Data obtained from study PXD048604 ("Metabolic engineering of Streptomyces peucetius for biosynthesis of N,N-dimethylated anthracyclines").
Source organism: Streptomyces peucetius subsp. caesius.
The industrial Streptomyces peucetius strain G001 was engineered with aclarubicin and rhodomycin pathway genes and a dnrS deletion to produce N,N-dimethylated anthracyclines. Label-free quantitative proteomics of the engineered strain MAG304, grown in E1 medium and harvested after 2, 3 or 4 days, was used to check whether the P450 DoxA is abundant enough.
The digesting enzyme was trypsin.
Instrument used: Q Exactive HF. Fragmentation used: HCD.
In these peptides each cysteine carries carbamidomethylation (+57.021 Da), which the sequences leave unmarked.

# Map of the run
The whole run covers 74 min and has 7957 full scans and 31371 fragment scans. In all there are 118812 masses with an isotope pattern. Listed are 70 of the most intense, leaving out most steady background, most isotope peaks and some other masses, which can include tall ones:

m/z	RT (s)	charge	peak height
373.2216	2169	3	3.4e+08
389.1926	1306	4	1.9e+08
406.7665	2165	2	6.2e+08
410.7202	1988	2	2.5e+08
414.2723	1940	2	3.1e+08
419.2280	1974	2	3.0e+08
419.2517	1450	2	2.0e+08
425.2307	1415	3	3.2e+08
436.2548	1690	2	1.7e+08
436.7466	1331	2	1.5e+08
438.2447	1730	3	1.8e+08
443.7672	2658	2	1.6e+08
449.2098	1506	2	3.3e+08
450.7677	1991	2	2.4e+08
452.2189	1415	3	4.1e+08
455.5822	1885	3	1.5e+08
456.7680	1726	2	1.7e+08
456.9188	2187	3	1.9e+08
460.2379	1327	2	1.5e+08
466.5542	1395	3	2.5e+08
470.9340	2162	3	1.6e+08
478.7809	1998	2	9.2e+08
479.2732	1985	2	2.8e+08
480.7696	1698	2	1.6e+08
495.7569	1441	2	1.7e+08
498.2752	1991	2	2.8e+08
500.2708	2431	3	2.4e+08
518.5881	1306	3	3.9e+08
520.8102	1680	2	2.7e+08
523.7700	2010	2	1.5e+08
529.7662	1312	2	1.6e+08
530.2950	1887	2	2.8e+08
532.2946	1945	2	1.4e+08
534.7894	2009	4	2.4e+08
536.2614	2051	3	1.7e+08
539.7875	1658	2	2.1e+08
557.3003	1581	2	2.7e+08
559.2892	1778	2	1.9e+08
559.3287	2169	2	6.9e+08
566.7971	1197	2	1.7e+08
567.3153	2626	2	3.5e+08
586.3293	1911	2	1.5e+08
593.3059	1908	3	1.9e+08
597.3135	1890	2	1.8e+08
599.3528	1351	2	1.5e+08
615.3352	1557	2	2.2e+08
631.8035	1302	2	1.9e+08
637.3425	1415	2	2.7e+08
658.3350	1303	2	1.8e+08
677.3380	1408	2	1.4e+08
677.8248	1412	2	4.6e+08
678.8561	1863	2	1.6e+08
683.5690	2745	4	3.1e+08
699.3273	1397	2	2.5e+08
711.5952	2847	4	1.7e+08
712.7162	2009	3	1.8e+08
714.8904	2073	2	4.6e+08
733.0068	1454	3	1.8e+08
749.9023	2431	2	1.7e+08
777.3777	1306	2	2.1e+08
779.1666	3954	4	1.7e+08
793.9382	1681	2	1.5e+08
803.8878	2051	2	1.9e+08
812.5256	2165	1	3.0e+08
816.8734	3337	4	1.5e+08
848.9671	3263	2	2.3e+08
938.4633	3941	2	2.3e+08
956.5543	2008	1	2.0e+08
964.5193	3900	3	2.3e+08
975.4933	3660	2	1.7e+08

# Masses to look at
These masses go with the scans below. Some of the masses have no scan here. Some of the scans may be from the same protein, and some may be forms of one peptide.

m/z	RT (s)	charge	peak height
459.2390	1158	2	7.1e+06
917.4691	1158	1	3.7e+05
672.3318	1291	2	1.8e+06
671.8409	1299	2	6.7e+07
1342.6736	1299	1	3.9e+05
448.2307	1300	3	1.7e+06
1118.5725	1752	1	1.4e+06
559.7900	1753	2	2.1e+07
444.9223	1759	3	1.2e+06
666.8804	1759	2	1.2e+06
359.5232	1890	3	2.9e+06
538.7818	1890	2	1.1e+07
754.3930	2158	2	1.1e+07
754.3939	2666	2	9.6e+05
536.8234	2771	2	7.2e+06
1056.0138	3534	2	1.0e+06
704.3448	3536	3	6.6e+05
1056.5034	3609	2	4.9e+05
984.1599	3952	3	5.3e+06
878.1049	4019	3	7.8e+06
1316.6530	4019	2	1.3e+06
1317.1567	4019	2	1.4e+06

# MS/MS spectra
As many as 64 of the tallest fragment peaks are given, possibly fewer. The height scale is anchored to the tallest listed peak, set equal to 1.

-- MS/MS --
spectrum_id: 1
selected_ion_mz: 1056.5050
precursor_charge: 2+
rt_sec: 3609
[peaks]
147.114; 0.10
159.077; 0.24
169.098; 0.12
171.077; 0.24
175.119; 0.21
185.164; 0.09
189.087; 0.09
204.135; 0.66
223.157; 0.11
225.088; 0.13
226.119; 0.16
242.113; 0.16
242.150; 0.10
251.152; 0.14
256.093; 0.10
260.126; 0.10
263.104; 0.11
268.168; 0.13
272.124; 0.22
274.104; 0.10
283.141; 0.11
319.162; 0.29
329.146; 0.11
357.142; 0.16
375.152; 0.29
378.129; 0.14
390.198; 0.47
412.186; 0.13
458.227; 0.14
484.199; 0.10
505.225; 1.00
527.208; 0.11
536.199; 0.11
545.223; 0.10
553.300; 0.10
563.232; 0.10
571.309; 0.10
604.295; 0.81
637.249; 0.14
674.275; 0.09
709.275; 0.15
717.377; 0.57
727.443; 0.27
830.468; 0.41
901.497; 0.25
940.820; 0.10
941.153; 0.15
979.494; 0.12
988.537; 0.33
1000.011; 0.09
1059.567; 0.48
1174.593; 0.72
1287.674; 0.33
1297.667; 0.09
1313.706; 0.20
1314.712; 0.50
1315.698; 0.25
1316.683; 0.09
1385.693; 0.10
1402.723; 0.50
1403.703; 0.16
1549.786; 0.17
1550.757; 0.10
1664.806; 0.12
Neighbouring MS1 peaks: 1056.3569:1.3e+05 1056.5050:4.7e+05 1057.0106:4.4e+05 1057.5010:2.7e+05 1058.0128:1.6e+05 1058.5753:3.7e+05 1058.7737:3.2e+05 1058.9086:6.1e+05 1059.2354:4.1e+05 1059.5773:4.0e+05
Ranking:
* STTGTDFDLDASALLVDAN[+0.9840]GK | 99%
Identified fragments: y1 147.114 | y2 204.135 | y3 319.162 | y4 390.198 | y5 505.225 | y6 604.295 | y7 717.377 | y8 830.468 | y9 901.497 | y10 988.537 | y11 1059.567 | y12 1174.593 | y13 1287.674 | y14 1402.723 | y15 1549.786 | y16 1664.806 | b2 189.087 | b6 563.232 | y14-NH3 1385.693 | b2-H2O 171.077 | b3-H2O 272.124 | b4-H2O 329.146 | b6-H2O 545.223 | TG internal 159.077 | TTG-H2O internal 242.113 | GTD-H2O internal 256.093 | TTG internal 260.126 | DF internal 263.104 | GTD internal 274.104 | TGTD internal 375.152 | DFD internal 378.129

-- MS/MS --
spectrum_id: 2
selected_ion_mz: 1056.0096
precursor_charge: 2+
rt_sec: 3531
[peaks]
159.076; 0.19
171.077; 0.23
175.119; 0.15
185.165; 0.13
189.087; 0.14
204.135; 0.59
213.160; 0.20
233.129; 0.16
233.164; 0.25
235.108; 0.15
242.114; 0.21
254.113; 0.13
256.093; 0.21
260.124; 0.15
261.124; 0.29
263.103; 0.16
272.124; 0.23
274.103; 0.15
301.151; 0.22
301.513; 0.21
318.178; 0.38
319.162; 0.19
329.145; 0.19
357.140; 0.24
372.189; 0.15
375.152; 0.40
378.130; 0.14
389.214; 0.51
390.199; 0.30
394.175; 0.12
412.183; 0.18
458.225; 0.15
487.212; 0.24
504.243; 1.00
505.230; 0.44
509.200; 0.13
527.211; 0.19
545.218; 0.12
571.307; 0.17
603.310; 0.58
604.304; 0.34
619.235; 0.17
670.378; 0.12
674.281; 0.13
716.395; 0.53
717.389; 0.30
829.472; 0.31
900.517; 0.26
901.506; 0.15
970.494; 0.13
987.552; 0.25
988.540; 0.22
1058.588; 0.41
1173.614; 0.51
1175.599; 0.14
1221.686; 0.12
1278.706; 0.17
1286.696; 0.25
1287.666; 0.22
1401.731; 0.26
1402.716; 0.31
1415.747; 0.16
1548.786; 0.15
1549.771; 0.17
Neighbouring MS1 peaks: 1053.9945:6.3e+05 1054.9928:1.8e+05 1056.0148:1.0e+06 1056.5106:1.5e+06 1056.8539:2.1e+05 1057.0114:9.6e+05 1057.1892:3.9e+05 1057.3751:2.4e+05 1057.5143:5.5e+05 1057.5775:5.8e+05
Relative to scan 1, the neutral mass is about 0.99 Da lighter. Recurring here: scan 1's b2 and y2. Moved by the same mass: scan 1's y3 to 318.178, y4 to 389.214, y5 to 504.243, y6 to 603.310, y7 to 716.395.
Ranking:
* STTGTDFDLDASALLVDANGK | 99%
Identified fragments: y2 204.135 | y3 318.178 | y4 389.214 | y5 504.243 | y6 603.310 | y7 716.395 | y8 829.472 | y9 900.517 | y10 987.552 | y11 1058.588 | y12 1173.614 | y13 1286.696 | y14 1401.731 | y15 1548.786 | b2 189.087 | y3-NH3 301.151 | y4-NH3 372.189 | y5-NH3 487.212 | b2-H2O 171.077 | b3-H2O 272.124 | b4-H2O 329.145 | b6-H2O 545.218 | TG internal 159.076 | LV-CO internal 185.165 | LV internal 213.160 | DF-CO internal 235.108 | TTG-H2O internal 242.114 | GTD-H2O internal 256.093 | TTG internal 260.124 | DF internal 263.103 | GTD internal 274.103 | TGTD internal 375.152 | DFD internal 378.130

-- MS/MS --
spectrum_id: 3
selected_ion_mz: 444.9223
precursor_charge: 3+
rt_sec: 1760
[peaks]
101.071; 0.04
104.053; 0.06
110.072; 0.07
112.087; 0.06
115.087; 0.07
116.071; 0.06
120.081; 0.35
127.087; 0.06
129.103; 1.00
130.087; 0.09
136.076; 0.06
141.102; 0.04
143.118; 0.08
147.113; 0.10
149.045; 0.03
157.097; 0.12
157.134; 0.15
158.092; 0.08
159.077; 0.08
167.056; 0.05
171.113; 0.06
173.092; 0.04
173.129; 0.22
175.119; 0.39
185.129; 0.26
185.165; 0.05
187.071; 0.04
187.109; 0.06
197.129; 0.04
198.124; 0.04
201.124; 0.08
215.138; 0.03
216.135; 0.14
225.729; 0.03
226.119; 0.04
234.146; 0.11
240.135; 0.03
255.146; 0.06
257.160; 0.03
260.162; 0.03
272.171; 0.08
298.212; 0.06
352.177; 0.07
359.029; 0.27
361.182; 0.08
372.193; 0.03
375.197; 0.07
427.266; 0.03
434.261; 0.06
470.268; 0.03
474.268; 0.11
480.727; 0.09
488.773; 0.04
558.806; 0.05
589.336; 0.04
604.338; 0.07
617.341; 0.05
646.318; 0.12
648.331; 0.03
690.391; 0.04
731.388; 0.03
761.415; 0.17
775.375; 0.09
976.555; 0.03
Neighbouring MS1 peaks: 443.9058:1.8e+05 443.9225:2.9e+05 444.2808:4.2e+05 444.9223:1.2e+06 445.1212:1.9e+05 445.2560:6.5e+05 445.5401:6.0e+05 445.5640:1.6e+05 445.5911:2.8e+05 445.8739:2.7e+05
Ranking:
* GVSLSKGGNVSLSK | 90%
Identified fragments: y1 147.113 | y2 234.146 | y4 434.261 | y8 761.415 | y10++ 488.773 | b2 157.097 | y1-NH3 130.087 | b3-H2O 226.119 | a2 129.103 | a3 216.135

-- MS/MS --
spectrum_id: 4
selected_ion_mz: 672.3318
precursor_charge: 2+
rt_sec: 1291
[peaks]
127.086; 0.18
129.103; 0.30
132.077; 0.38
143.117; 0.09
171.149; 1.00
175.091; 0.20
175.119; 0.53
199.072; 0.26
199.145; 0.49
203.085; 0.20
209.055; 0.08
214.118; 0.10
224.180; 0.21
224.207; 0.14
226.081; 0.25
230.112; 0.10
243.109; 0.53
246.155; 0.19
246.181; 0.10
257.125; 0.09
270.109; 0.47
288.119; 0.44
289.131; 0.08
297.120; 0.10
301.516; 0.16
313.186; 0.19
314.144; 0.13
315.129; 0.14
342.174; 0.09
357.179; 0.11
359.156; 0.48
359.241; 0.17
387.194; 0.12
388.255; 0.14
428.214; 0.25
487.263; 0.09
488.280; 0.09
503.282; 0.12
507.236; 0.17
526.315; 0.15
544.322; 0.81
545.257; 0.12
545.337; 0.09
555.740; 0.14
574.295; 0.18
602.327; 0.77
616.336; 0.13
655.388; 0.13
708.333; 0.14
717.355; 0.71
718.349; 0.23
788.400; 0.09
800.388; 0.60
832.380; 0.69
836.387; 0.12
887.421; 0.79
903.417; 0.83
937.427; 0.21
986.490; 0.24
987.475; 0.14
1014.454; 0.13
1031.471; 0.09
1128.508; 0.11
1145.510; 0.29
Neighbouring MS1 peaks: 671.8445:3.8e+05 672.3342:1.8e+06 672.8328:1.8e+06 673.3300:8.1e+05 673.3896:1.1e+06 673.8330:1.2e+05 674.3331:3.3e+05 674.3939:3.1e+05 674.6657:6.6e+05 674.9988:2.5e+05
Ranking:
* VVNQADN[+0.9840]NELAR | 95%
Identified fragments: y1 175.119 | y2 246.155 | y3 359.241 | y4 488.280 | y5 602.327 | y6 717.355 | y7 832.380 | y8 903.417 | y9 1031.471 | y10 1145.510 | b2 199.145 | b3 313.186 | y9-NH3 1014.454 | y9-H2O++ 507.236 | y10-NH3 1128.508 | a2 171.149 | NQA internal 314.144 | QAD internal 315.129 | NEL internal 357.179 | NELA internal 428.214

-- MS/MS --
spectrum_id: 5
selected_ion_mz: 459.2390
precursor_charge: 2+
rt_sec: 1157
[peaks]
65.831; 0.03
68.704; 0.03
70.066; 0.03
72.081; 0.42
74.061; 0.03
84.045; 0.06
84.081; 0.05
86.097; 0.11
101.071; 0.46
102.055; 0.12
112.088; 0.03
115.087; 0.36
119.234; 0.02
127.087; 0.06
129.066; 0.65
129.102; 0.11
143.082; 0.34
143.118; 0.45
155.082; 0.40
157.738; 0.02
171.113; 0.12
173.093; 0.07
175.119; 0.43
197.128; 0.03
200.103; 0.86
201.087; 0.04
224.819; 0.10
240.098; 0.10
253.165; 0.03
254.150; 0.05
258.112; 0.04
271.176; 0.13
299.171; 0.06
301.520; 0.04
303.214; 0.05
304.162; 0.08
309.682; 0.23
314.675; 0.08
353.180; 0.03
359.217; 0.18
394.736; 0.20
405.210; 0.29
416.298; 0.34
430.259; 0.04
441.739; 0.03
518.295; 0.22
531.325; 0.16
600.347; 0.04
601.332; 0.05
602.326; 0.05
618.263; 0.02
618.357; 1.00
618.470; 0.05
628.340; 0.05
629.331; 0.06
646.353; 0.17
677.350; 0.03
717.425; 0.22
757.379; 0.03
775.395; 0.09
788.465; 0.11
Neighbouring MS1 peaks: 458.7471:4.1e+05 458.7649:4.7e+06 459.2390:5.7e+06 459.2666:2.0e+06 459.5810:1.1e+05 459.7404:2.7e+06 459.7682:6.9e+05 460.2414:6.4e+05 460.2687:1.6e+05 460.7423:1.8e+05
Ranking:
* AAEQLTER | 99%
Identified fragments: y1 175.119 | y2 304.162 | y3 405.210 | y4 518.295 | y5 646.353 | y6 775.395 | b2 143.082 | y5-H2O 628.340 | y5-NH3 629.331 | y5-H2O++ 314.675 | y6-H2O 757.379 | a2 115.087 | immonium T 74.061 | immonium E-H2O 84.045 | immonium L/I 86.097 | immonium Q 101.071 | immonium E 102.055 | immonium R-NH3 112.088

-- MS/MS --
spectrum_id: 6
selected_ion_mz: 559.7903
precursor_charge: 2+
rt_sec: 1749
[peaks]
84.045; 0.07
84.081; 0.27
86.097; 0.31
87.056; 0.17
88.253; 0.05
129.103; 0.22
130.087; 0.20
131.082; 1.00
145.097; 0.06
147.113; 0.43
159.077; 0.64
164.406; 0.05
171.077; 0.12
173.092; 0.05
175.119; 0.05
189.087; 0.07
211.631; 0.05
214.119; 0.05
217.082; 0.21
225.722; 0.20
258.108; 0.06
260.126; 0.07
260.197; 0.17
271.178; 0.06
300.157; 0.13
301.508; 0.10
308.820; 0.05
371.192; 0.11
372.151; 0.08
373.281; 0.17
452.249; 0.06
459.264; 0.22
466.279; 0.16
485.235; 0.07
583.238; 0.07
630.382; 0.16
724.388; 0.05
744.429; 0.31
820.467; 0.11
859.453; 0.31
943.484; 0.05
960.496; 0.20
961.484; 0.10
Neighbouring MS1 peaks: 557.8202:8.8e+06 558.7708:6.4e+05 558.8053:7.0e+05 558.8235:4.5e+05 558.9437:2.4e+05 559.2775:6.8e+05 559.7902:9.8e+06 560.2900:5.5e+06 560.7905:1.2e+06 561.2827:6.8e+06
Ranking:
* SATDNAGELIK | 99%
Identified fragments: y1 147.113 | y2 260.197 | y3 373.281 | y6 630.382 | y7 744.429 | y8 859.453 | y9 960.496 | b2 159.077 | b3 260.126 | y1-H2O 129.103 | y1-NH3 130.087 | a2 131.082 | AT-CO internal 145.097 | AT internal 173.092 | TD-CO internal 189.087 | TD internal 217.082 | AGE internal 258.108 | GEL internal 300.157 | AGEL internal 371.192 | NAGE internal 372.151 | immonium E-H2O 84.045 | immonium K-NH3 84.081 | immonium L/I 86.097 | immonium N 87.056

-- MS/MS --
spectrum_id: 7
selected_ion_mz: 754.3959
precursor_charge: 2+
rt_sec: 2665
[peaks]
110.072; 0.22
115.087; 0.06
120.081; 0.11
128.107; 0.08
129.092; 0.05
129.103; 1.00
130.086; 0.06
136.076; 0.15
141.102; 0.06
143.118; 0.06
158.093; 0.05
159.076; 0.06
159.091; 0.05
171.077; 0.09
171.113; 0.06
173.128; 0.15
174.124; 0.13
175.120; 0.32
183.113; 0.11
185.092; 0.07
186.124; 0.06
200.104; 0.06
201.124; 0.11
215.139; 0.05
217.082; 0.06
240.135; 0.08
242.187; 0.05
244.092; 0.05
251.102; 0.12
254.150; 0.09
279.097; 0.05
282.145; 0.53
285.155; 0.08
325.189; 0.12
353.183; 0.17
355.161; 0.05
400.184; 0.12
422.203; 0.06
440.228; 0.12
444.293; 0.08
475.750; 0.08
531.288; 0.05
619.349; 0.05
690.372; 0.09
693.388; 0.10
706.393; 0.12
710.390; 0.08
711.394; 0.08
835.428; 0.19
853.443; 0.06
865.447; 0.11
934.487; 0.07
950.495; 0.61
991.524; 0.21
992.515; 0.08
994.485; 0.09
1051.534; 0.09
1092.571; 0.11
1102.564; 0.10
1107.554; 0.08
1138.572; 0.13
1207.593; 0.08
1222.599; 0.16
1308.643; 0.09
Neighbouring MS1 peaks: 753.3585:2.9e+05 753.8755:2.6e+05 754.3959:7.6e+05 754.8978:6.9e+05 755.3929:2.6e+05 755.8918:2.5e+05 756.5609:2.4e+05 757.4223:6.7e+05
Ranking:
* QVAASTPYATELTR | 99%
Identified fragments: y1 175.120 | y5 619.349 | y6 690.372 | y7 853.443 | y8 950.495 | y8++ 475.750 | y9 1051.534 | y10 1138.572 | y1-NH3 158.093 | y7-H2O 835.428 | b3-NH3 282.145 | b4-NH3 353.183 | immonium Y 136.076

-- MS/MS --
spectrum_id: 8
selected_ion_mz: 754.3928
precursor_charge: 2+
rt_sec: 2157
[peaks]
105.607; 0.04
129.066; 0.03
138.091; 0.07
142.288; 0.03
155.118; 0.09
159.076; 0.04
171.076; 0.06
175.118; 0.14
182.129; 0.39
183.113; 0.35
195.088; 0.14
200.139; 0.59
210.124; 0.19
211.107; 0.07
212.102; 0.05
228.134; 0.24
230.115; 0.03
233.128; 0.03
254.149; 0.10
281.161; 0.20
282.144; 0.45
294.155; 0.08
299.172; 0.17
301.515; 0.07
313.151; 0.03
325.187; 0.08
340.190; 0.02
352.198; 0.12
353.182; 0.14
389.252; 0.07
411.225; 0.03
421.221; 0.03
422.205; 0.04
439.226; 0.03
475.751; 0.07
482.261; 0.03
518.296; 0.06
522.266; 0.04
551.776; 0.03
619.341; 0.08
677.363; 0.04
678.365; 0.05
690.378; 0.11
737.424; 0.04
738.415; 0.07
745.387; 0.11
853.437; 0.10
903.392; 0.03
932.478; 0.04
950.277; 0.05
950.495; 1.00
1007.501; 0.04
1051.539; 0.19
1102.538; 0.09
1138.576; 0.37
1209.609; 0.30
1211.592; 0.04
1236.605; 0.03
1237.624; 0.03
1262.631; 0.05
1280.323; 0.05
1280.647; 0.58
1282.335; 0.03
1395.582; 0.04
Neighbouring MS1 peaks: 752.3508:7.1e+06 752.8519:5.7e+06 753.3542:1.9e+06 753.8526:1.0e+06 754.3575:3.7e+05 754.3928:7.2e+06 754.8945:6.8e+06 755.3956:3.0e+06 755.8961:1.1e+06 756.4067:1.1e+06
The same precursor as scan 7, but 8 min earlier. Recurring here: scan 7's y1, y5, y6, y7, y8, y8++, y9 and y10.
Ranking:
* QVAASTPYATELTR | 99%
Identified fragments: y1 175.118 | y3 389.252 | y4 518.296 | y5 619.341 | y6 690.378 | y7 853.437 | y8 950.495 | y8++ 475.751 | y9 1051.539 | y10 1138.576 | y11 1209.609 | y12 1280.647 | b2 228.134 | b3 299.172 | y8-H2O 932.478 | y12-H2O 1262.631 | b2-H2O 210.124 | b2-NH3 211.107 | b3-H2O 281.161 | b3-NH3 282.144 | b4-H2O 352.198 | b4-NH3 353.182 | b5-H2O 439.226 | a2 200.139 | precursor-H2O++ 745.387 | AS internal 159.076 | AAS-H2O internal 212.102 | AAS internal 230.115

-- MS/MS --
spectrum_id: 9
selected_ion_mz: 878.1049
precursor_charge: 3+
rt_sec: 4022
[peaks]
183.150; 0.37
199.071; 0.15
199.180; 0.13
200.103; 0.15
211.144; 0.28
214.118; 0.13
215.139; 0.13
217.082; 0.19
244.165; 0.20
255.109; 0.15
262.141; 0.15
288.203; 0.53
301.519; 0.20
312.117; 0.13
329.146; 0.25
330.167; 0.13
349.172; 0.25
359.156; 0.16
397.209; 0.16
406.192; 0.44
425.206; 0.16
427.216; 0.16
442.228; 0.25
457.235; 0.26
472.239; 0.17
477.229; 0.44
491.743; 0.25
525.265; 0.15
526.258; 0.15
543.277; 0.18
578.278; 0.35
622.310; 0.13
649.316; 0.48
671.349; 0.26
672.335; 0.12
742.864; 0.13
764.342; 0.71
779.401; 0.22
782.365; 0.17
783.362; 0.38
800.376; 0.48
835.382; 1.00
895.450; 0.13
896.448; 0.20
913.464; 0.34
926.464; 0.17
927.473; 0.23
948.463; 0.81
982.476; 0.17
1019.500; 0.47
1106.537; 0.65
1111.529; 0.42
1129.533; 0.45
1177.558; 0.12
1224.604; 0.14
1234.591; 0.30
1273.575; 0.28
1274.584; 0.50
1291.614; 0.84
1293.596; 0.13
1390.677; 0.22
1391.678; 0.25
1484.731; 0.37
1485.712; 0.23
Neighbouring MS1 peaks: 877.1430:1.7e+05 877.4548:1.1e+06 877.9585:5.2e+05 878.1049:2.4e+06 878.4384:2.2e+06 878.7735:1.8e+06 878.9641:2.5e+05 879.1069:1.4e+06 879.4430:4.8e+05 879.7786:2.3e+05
Ranking:
* QAEITQEISEIVGGASALADATAGSDK | 99%
Identified fragments: y2 262.141 | y3 349.172 | y4 406.192 | y5 477.229 | y6 578.278 | y7 649.316 | y8 764.342 | y9 835.382 | y10 948.463 | y11 1019.500 | y12 1106.537 | y13 1177.558 | y14 1234.591 | y15 1291.614 | y16 1390.677 | b2 200.103 | b3 329.146 | b4 442.228 | b5 543.277 | b7 800.376 | b8 913.464 | b10 1129.533 | y15-NH3 1274.584 | b3-NH3 312.117 | b4-NH3 425.206 | b5-H2O 525.265 | b7-H2O 782.365 | b8-H2O 895.450 | b9-H2O 982.476 | b10-H2O 1111.529 | b11-H2O 1224.604 | SE-H2O internal 199.071 | VGG internal 214.118 | IT internal 215.139 | SE internal 217.082 | EIS internal 330.167 | TQE internal 359.156 | EITQ internal 472.239 | y16 isotope 1391.678

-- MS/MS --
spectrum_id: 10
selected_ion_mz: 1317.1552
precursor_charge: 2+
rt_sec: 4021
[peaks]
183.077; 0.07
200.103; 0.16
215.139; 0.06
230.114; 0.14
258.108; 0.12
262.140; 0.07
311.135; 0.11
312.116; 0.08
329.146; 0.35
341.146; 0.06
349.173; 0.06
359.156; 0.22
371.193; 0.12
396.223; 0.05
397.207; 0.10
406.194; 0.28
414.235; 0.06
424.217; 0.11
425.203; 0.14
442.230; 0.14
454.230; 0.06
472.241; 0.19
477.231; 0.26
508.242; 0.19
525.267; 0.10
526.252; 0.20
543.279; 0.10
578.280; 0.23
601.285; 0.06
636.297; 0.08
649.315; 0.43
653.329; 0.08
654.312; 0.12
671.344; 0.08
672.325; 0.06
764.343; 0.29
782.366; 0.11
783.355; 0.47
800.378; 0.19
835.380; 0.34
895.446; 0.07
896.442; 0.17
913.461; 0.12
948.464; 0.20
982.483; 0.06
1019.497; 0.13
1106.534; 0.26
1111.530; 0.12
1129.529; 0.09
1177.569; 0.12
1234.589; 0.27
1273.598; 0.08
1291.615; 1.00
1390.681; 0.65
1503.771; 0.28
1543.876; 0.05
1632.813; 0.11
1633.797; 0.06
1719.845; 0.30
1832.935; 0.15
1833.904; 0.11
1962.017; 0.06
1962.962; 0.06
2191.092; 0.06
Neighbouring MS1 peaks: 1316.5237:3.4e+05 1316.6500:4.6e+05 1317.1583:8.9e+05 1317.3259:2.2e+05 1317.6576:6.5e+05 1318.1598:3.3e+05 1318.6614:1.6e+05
Ranking:
* QAEITQEISEIVGGASALADATAGSDK via the M+1 peak | 99%
Identified fragments: y2 262.140 | y3 349.173 | y4 406.194 | y5 477.231 | y6 578.280 | y7 649.315 | y8 764.343 | y9 835.380 | y10 948.464 | y11 1019.497 | y12 1106.534 | y13 1177.569 | y14 1234.589 | y15 1291.615 | y16 1390.681 | y17 1503.771 | y18 1632.813 | y19 1719.845 | y20 1832.935 | y23 2191.092 | b2 200.103 | b3 329.146 | b4 442.230 | b5 543.279 | b7 800.378 | b8 913.461 | b10 1129.529 | y15-H2O 1273.598 | b2-NH3 183.077 | b3-H2O 311.135 | b3-NH3 312.116 | b4-H2O 424.217 | b4-NH3 425.203 | b5-H2O 525.267 | b5-NH3 526.252 | b6-H2O 653.329 | b6-NH3 654.312 | b7-H2O 782.366 | b7-NH3 783.355 | b8-H2O 895.446 | b8-NH3 896.442 | b9-H2O 982.483 | b10-H2O 1111.530 | a4 414.235 | IT internal 215.139 | TQ internal 230.114 | QE internal 258.108 | TQE-H2O internal 341.146 | TQE internal 359.156 | QEI internal 371.193 | EITQ internal 472.241

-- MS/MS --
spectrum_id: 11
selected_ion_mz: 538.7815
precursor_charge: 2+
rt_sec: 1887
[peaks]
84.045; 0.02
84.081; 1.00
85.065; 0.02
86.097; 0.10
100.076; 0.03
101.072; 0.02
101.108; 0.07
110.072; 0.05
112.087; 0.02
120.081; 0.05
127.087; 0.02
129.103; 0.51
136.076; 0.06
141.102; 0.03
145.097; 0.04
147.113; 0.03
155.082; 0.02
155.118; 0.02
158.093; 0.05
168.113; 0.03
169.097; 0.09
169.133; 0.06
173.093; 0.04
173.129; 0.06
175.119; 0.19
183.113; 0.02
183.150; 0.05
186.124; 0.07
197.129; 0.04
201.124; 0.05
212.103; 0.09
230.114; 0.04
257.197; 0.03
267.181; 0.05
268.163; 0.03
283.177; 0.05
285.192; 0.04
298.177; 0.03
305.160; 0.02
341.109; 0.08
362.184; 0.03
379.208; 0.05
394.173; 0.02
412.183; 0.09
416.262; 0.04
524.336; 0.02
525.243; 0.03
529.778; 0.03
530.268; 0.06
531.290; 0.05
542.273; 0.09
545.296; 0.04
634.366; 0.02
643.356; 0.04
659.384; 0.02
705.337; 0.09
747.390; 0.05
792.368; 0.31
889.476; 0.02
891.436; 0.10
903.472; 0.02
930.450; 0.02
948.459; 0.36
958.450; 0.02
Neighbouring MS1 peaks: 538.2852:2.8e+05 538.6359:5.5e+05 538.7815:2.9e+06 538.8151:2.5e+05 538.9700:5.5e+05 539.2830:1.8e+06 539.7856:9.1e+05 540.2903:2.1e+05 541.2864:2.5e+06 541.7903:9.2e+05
Ranking:
* KGVSYYGFR | 99%
Identified fragments: y1 175.119 | y3 379.208 | y4 542.273 | y5 705.337 | y6 792.368 | y7 891.436 | y8 948.459 | b2 186.124 | b3 285.192 | y1-NH3 158.093 | y2-NH3 305.160 | y3-NH3 362.184 | y4-NH3 525.243 | y8-H2O 930.450 | b2-H2O 168.113 | b2-NH3 169.097 | b3-H2O 267.181 | b3-NH3 268.163 | a1 101.108 | a3 257.197 | precursor-H2O++ 529.778 | precursor-NH3++ 530.268 | immonium K-NH3 84.081 | immonium R-NH3 112.087 | immonium F 120.081 | immonium Y 136.076
Probably mixed in: AGTVPVTVTEKDGALR (3+), giving b3 230.114 | y4 416.262 | y5 531.290 | y6 659.384 | y8 889.476

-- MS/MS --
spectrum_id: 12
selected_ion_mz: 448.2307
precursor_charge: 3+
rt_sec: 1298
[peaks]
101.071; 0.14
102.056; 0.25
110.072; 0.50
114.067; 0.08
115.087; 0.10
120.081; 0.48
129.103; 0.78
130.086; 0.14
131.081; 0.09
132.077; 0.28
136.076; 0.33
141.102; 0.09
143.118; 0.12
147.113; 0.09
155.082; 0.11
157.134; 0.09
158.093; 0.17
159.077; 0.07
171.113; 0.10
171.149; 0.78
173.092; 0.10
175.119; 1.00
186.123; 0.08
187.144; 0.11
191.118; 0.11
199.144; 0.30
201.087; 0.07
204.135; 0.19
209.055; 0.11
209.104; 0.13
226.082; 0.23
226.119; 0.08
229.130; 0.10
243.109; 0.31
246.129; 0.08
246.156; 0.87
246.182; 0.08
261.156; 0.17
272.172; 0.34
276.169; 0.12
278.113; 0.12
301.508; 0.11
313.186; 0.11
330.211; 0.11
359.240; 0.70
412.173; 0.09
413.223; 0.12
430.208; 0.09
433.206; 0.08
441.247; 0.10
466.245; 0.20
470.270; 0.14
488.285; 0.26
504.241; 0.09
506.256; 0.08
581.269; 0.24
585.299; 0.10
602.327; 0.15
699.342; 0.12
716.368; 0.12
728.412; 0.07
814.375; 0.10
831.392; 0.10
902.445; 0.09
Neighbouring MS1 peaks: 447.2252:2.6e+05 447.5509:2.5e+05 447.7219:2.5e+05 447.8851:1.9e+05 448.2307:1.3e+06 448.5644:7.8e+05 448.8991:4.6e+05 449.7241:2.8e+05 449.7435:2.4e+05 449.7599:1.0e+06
Against scan 4, the neutral mass is about 0.98 Da lighter. Recurring here: that scan's b2, b3, y1, y2, y3, y4 and y5. Moved by the same mass: scan 4's y6 to 716.368, y7 to 831.392.
Ranking:
* VVNQADNNELAR | 99%
Identified fragments: y1 175.119 | y2 246.156 | y3 359.240 | y4 488.285 | y5 602.327 | y6 716.368 | y7 831.392 | b2 199.144 | b3 313.186 | b4 441.247 | y1-NH3 158.093 | y2-NH3 229.130 | y4-H2O 470.270 | y5-NH3 585.299 | y6-NH3 699.342 | y7-NH3 814.375 | a2 171.149 | NQ internal 243.109 | immonium Q 101.071 | immonium E 102.056

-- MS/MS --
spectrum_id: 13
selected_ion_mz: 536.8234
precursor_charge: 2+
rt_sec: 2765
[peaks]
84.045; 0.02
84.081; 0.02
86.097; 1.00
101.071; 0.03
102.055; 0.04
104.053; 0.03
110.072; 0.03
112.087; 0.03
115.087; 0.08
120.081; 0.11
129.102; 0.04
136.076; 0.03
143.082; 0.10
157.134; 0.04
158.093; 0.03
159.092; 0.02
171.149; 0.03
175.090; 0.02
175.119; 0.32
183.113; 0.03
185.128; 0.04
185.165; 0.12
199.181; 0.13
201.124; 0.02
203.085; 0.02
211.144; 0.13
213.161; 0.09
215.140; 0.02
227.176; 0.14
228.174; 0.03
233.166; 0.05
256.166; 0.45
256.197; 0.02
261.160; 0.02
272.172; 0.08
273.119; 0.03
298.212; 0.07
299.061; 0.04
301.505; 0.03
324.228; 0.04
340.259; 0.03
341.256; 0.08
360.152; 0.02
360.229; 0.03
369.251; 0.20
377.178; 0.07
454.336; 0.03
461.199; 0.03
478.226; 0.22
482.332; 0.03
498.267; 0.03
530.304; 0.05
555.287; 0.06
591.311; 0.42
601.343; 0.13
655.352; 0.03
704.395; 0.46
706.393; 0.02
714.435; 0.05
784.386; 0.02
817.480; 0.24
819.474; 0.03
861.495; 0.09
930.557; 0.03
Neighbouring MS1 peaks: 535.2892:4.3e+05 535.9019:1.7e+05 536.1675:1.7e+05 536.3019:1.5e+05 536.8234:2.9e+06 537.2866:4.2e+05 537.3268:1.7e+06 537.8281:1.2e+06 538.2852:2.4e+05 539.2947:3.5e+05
Ranking:
* AAILLITSDR | 99%
Identified fragments: y1 175.119 | y3 377.178 | y4 478.226 | y5 591.311 | y6 704.395 | y7 817.480 | y8 930.557 | b2 143.082 | b3 256.166 | b4 369.251 | b5 482.332 | y1-NH3 158.093 | y2-NH3 273.119 | y3-NH3 360.152 | y4-NH3 461.199 | a2 115.087 | a3 228.174 | a4 341.256 | a5 454.336 | AI-CO internal 157.134 | AI internal 185.128 | IL-CO internal 199.181 | IT internal 215.140 | IL internal 227.176 | AIL internal 298.212 | ILL internal 340.259 | immonium L/I 86.097 | immonium R-NH3 112.087

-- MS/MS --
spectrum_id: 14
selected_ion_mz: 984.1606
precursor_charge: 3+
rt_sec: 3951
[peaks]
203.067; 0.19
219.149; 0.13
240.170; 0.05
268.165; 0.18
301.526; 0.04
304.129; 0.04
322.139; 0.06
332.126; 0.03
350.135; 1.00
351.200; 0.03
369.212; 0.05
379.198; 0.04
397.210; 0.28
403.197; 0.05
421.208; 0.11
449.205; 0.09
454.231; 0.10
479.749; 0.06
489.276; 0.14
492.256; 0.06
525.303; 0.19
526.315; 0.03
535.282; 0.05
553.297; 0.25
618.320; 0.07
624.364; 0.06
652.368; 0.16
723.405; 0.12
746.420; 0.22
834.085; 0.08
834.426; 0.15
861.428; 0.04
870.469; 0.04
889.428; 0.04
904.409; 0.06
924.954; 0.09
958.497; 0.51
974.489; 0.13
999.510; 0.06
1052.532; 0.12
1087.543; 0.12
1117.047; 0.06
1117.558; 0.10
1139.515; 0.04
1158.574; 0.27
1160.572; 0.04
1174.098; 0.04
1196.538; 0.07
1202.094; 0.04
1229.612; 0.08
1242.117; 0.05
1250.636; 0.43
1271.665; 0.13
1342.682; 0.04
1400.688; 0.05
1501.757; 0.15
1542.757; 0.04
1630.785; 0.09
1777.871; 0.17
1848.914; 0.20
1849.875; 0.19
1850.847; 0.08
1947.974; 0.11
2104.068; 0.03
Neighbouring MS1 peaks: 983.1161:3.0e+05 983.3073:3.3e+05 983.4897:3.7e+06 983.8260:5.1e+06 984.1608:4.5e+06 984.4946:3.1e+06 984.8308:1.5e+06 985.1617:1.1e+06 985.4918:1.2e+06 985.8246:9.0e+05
Ranking: not identified

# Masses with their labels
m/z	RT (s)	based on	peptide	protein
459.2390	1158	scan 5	AAEQLTER	atpG
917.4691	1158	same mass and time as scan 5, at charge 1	AAEQLTER	atpG
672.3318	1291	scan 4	VVNQADN[+0.9840]NELAR	TerD family protein (A0ABY6IC04)
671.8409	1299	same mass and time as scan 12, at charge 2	VVNQADNNELAR	TerD family protein (A0ABY6IC04)
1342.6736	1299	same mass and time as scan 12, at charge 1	VVNQADNNELAR	TerD family protein (A0ABY6IC04)
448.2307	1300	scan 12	VVNQADNNELAR	TerD family protein (A0ABY6IC04)
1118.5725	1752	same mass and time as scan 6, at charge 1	SATDNAGELIK	atpG
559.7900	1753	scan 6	SATDNAGELIK	atpG
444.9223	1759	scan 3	GVSLSKGGNVSLSK	TerD family protein (A0ABY6IC04)
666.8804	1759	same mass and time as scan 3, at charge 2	GVSLSKGGNVSLSK	TerD family protein (A0ABY6IC04)
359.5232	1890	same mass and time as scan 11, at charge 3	KGVSYYGFR	atpG
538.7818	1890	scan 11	KGVSYYGFR	atpG
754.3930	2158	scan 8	QVAASTPYATELTR	atpG
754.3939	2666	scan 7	QVAASTPYATELTR	atpG
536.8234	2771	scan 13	AAILLITSDR	atpG
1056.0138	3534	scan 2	STTGTDFDLDASALLVDANGK	TerD family protein (A0ABY6IC04)
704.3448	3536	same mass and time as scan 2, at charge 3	STTGTDFDLDASALLVDANGK	TerD family protein (A0ABY6IC04)
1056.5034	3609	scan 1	STTGTDFDLDASALLVDAN[+0.9840]GK	TerD family protein (A0ABY6IC04)
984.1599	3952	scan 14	unknown	-
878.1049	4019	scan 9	QAEITQEISEIVGGASALADATAGSDK	atpG
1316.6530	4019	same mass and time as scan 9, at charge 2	QAEITQEISEIVGGASALADATAGSDK	atpG
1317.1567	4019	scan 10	QAEITQEISEIVGGASALADATAGSDK via the M+1 peak	atpG

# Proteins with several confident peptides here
- Scans 1, 2, 3, 4 and 12: 3 peptides of TerD family protein (OGH68_19900, A0ABY6IC04). These scans cover residues 2-15, 33-53 and 131-142 of its 191 residues.
- Scans 5, 6, 7, 8, 9, 10, 11 and 13: 6 peptides of ATP synthase gamma chain (atpG, A0ABY6IES3). These scans cover residues 39-52, 77-86, 99-106, 122-130, 258-268 and 279-305 of its 305 residues.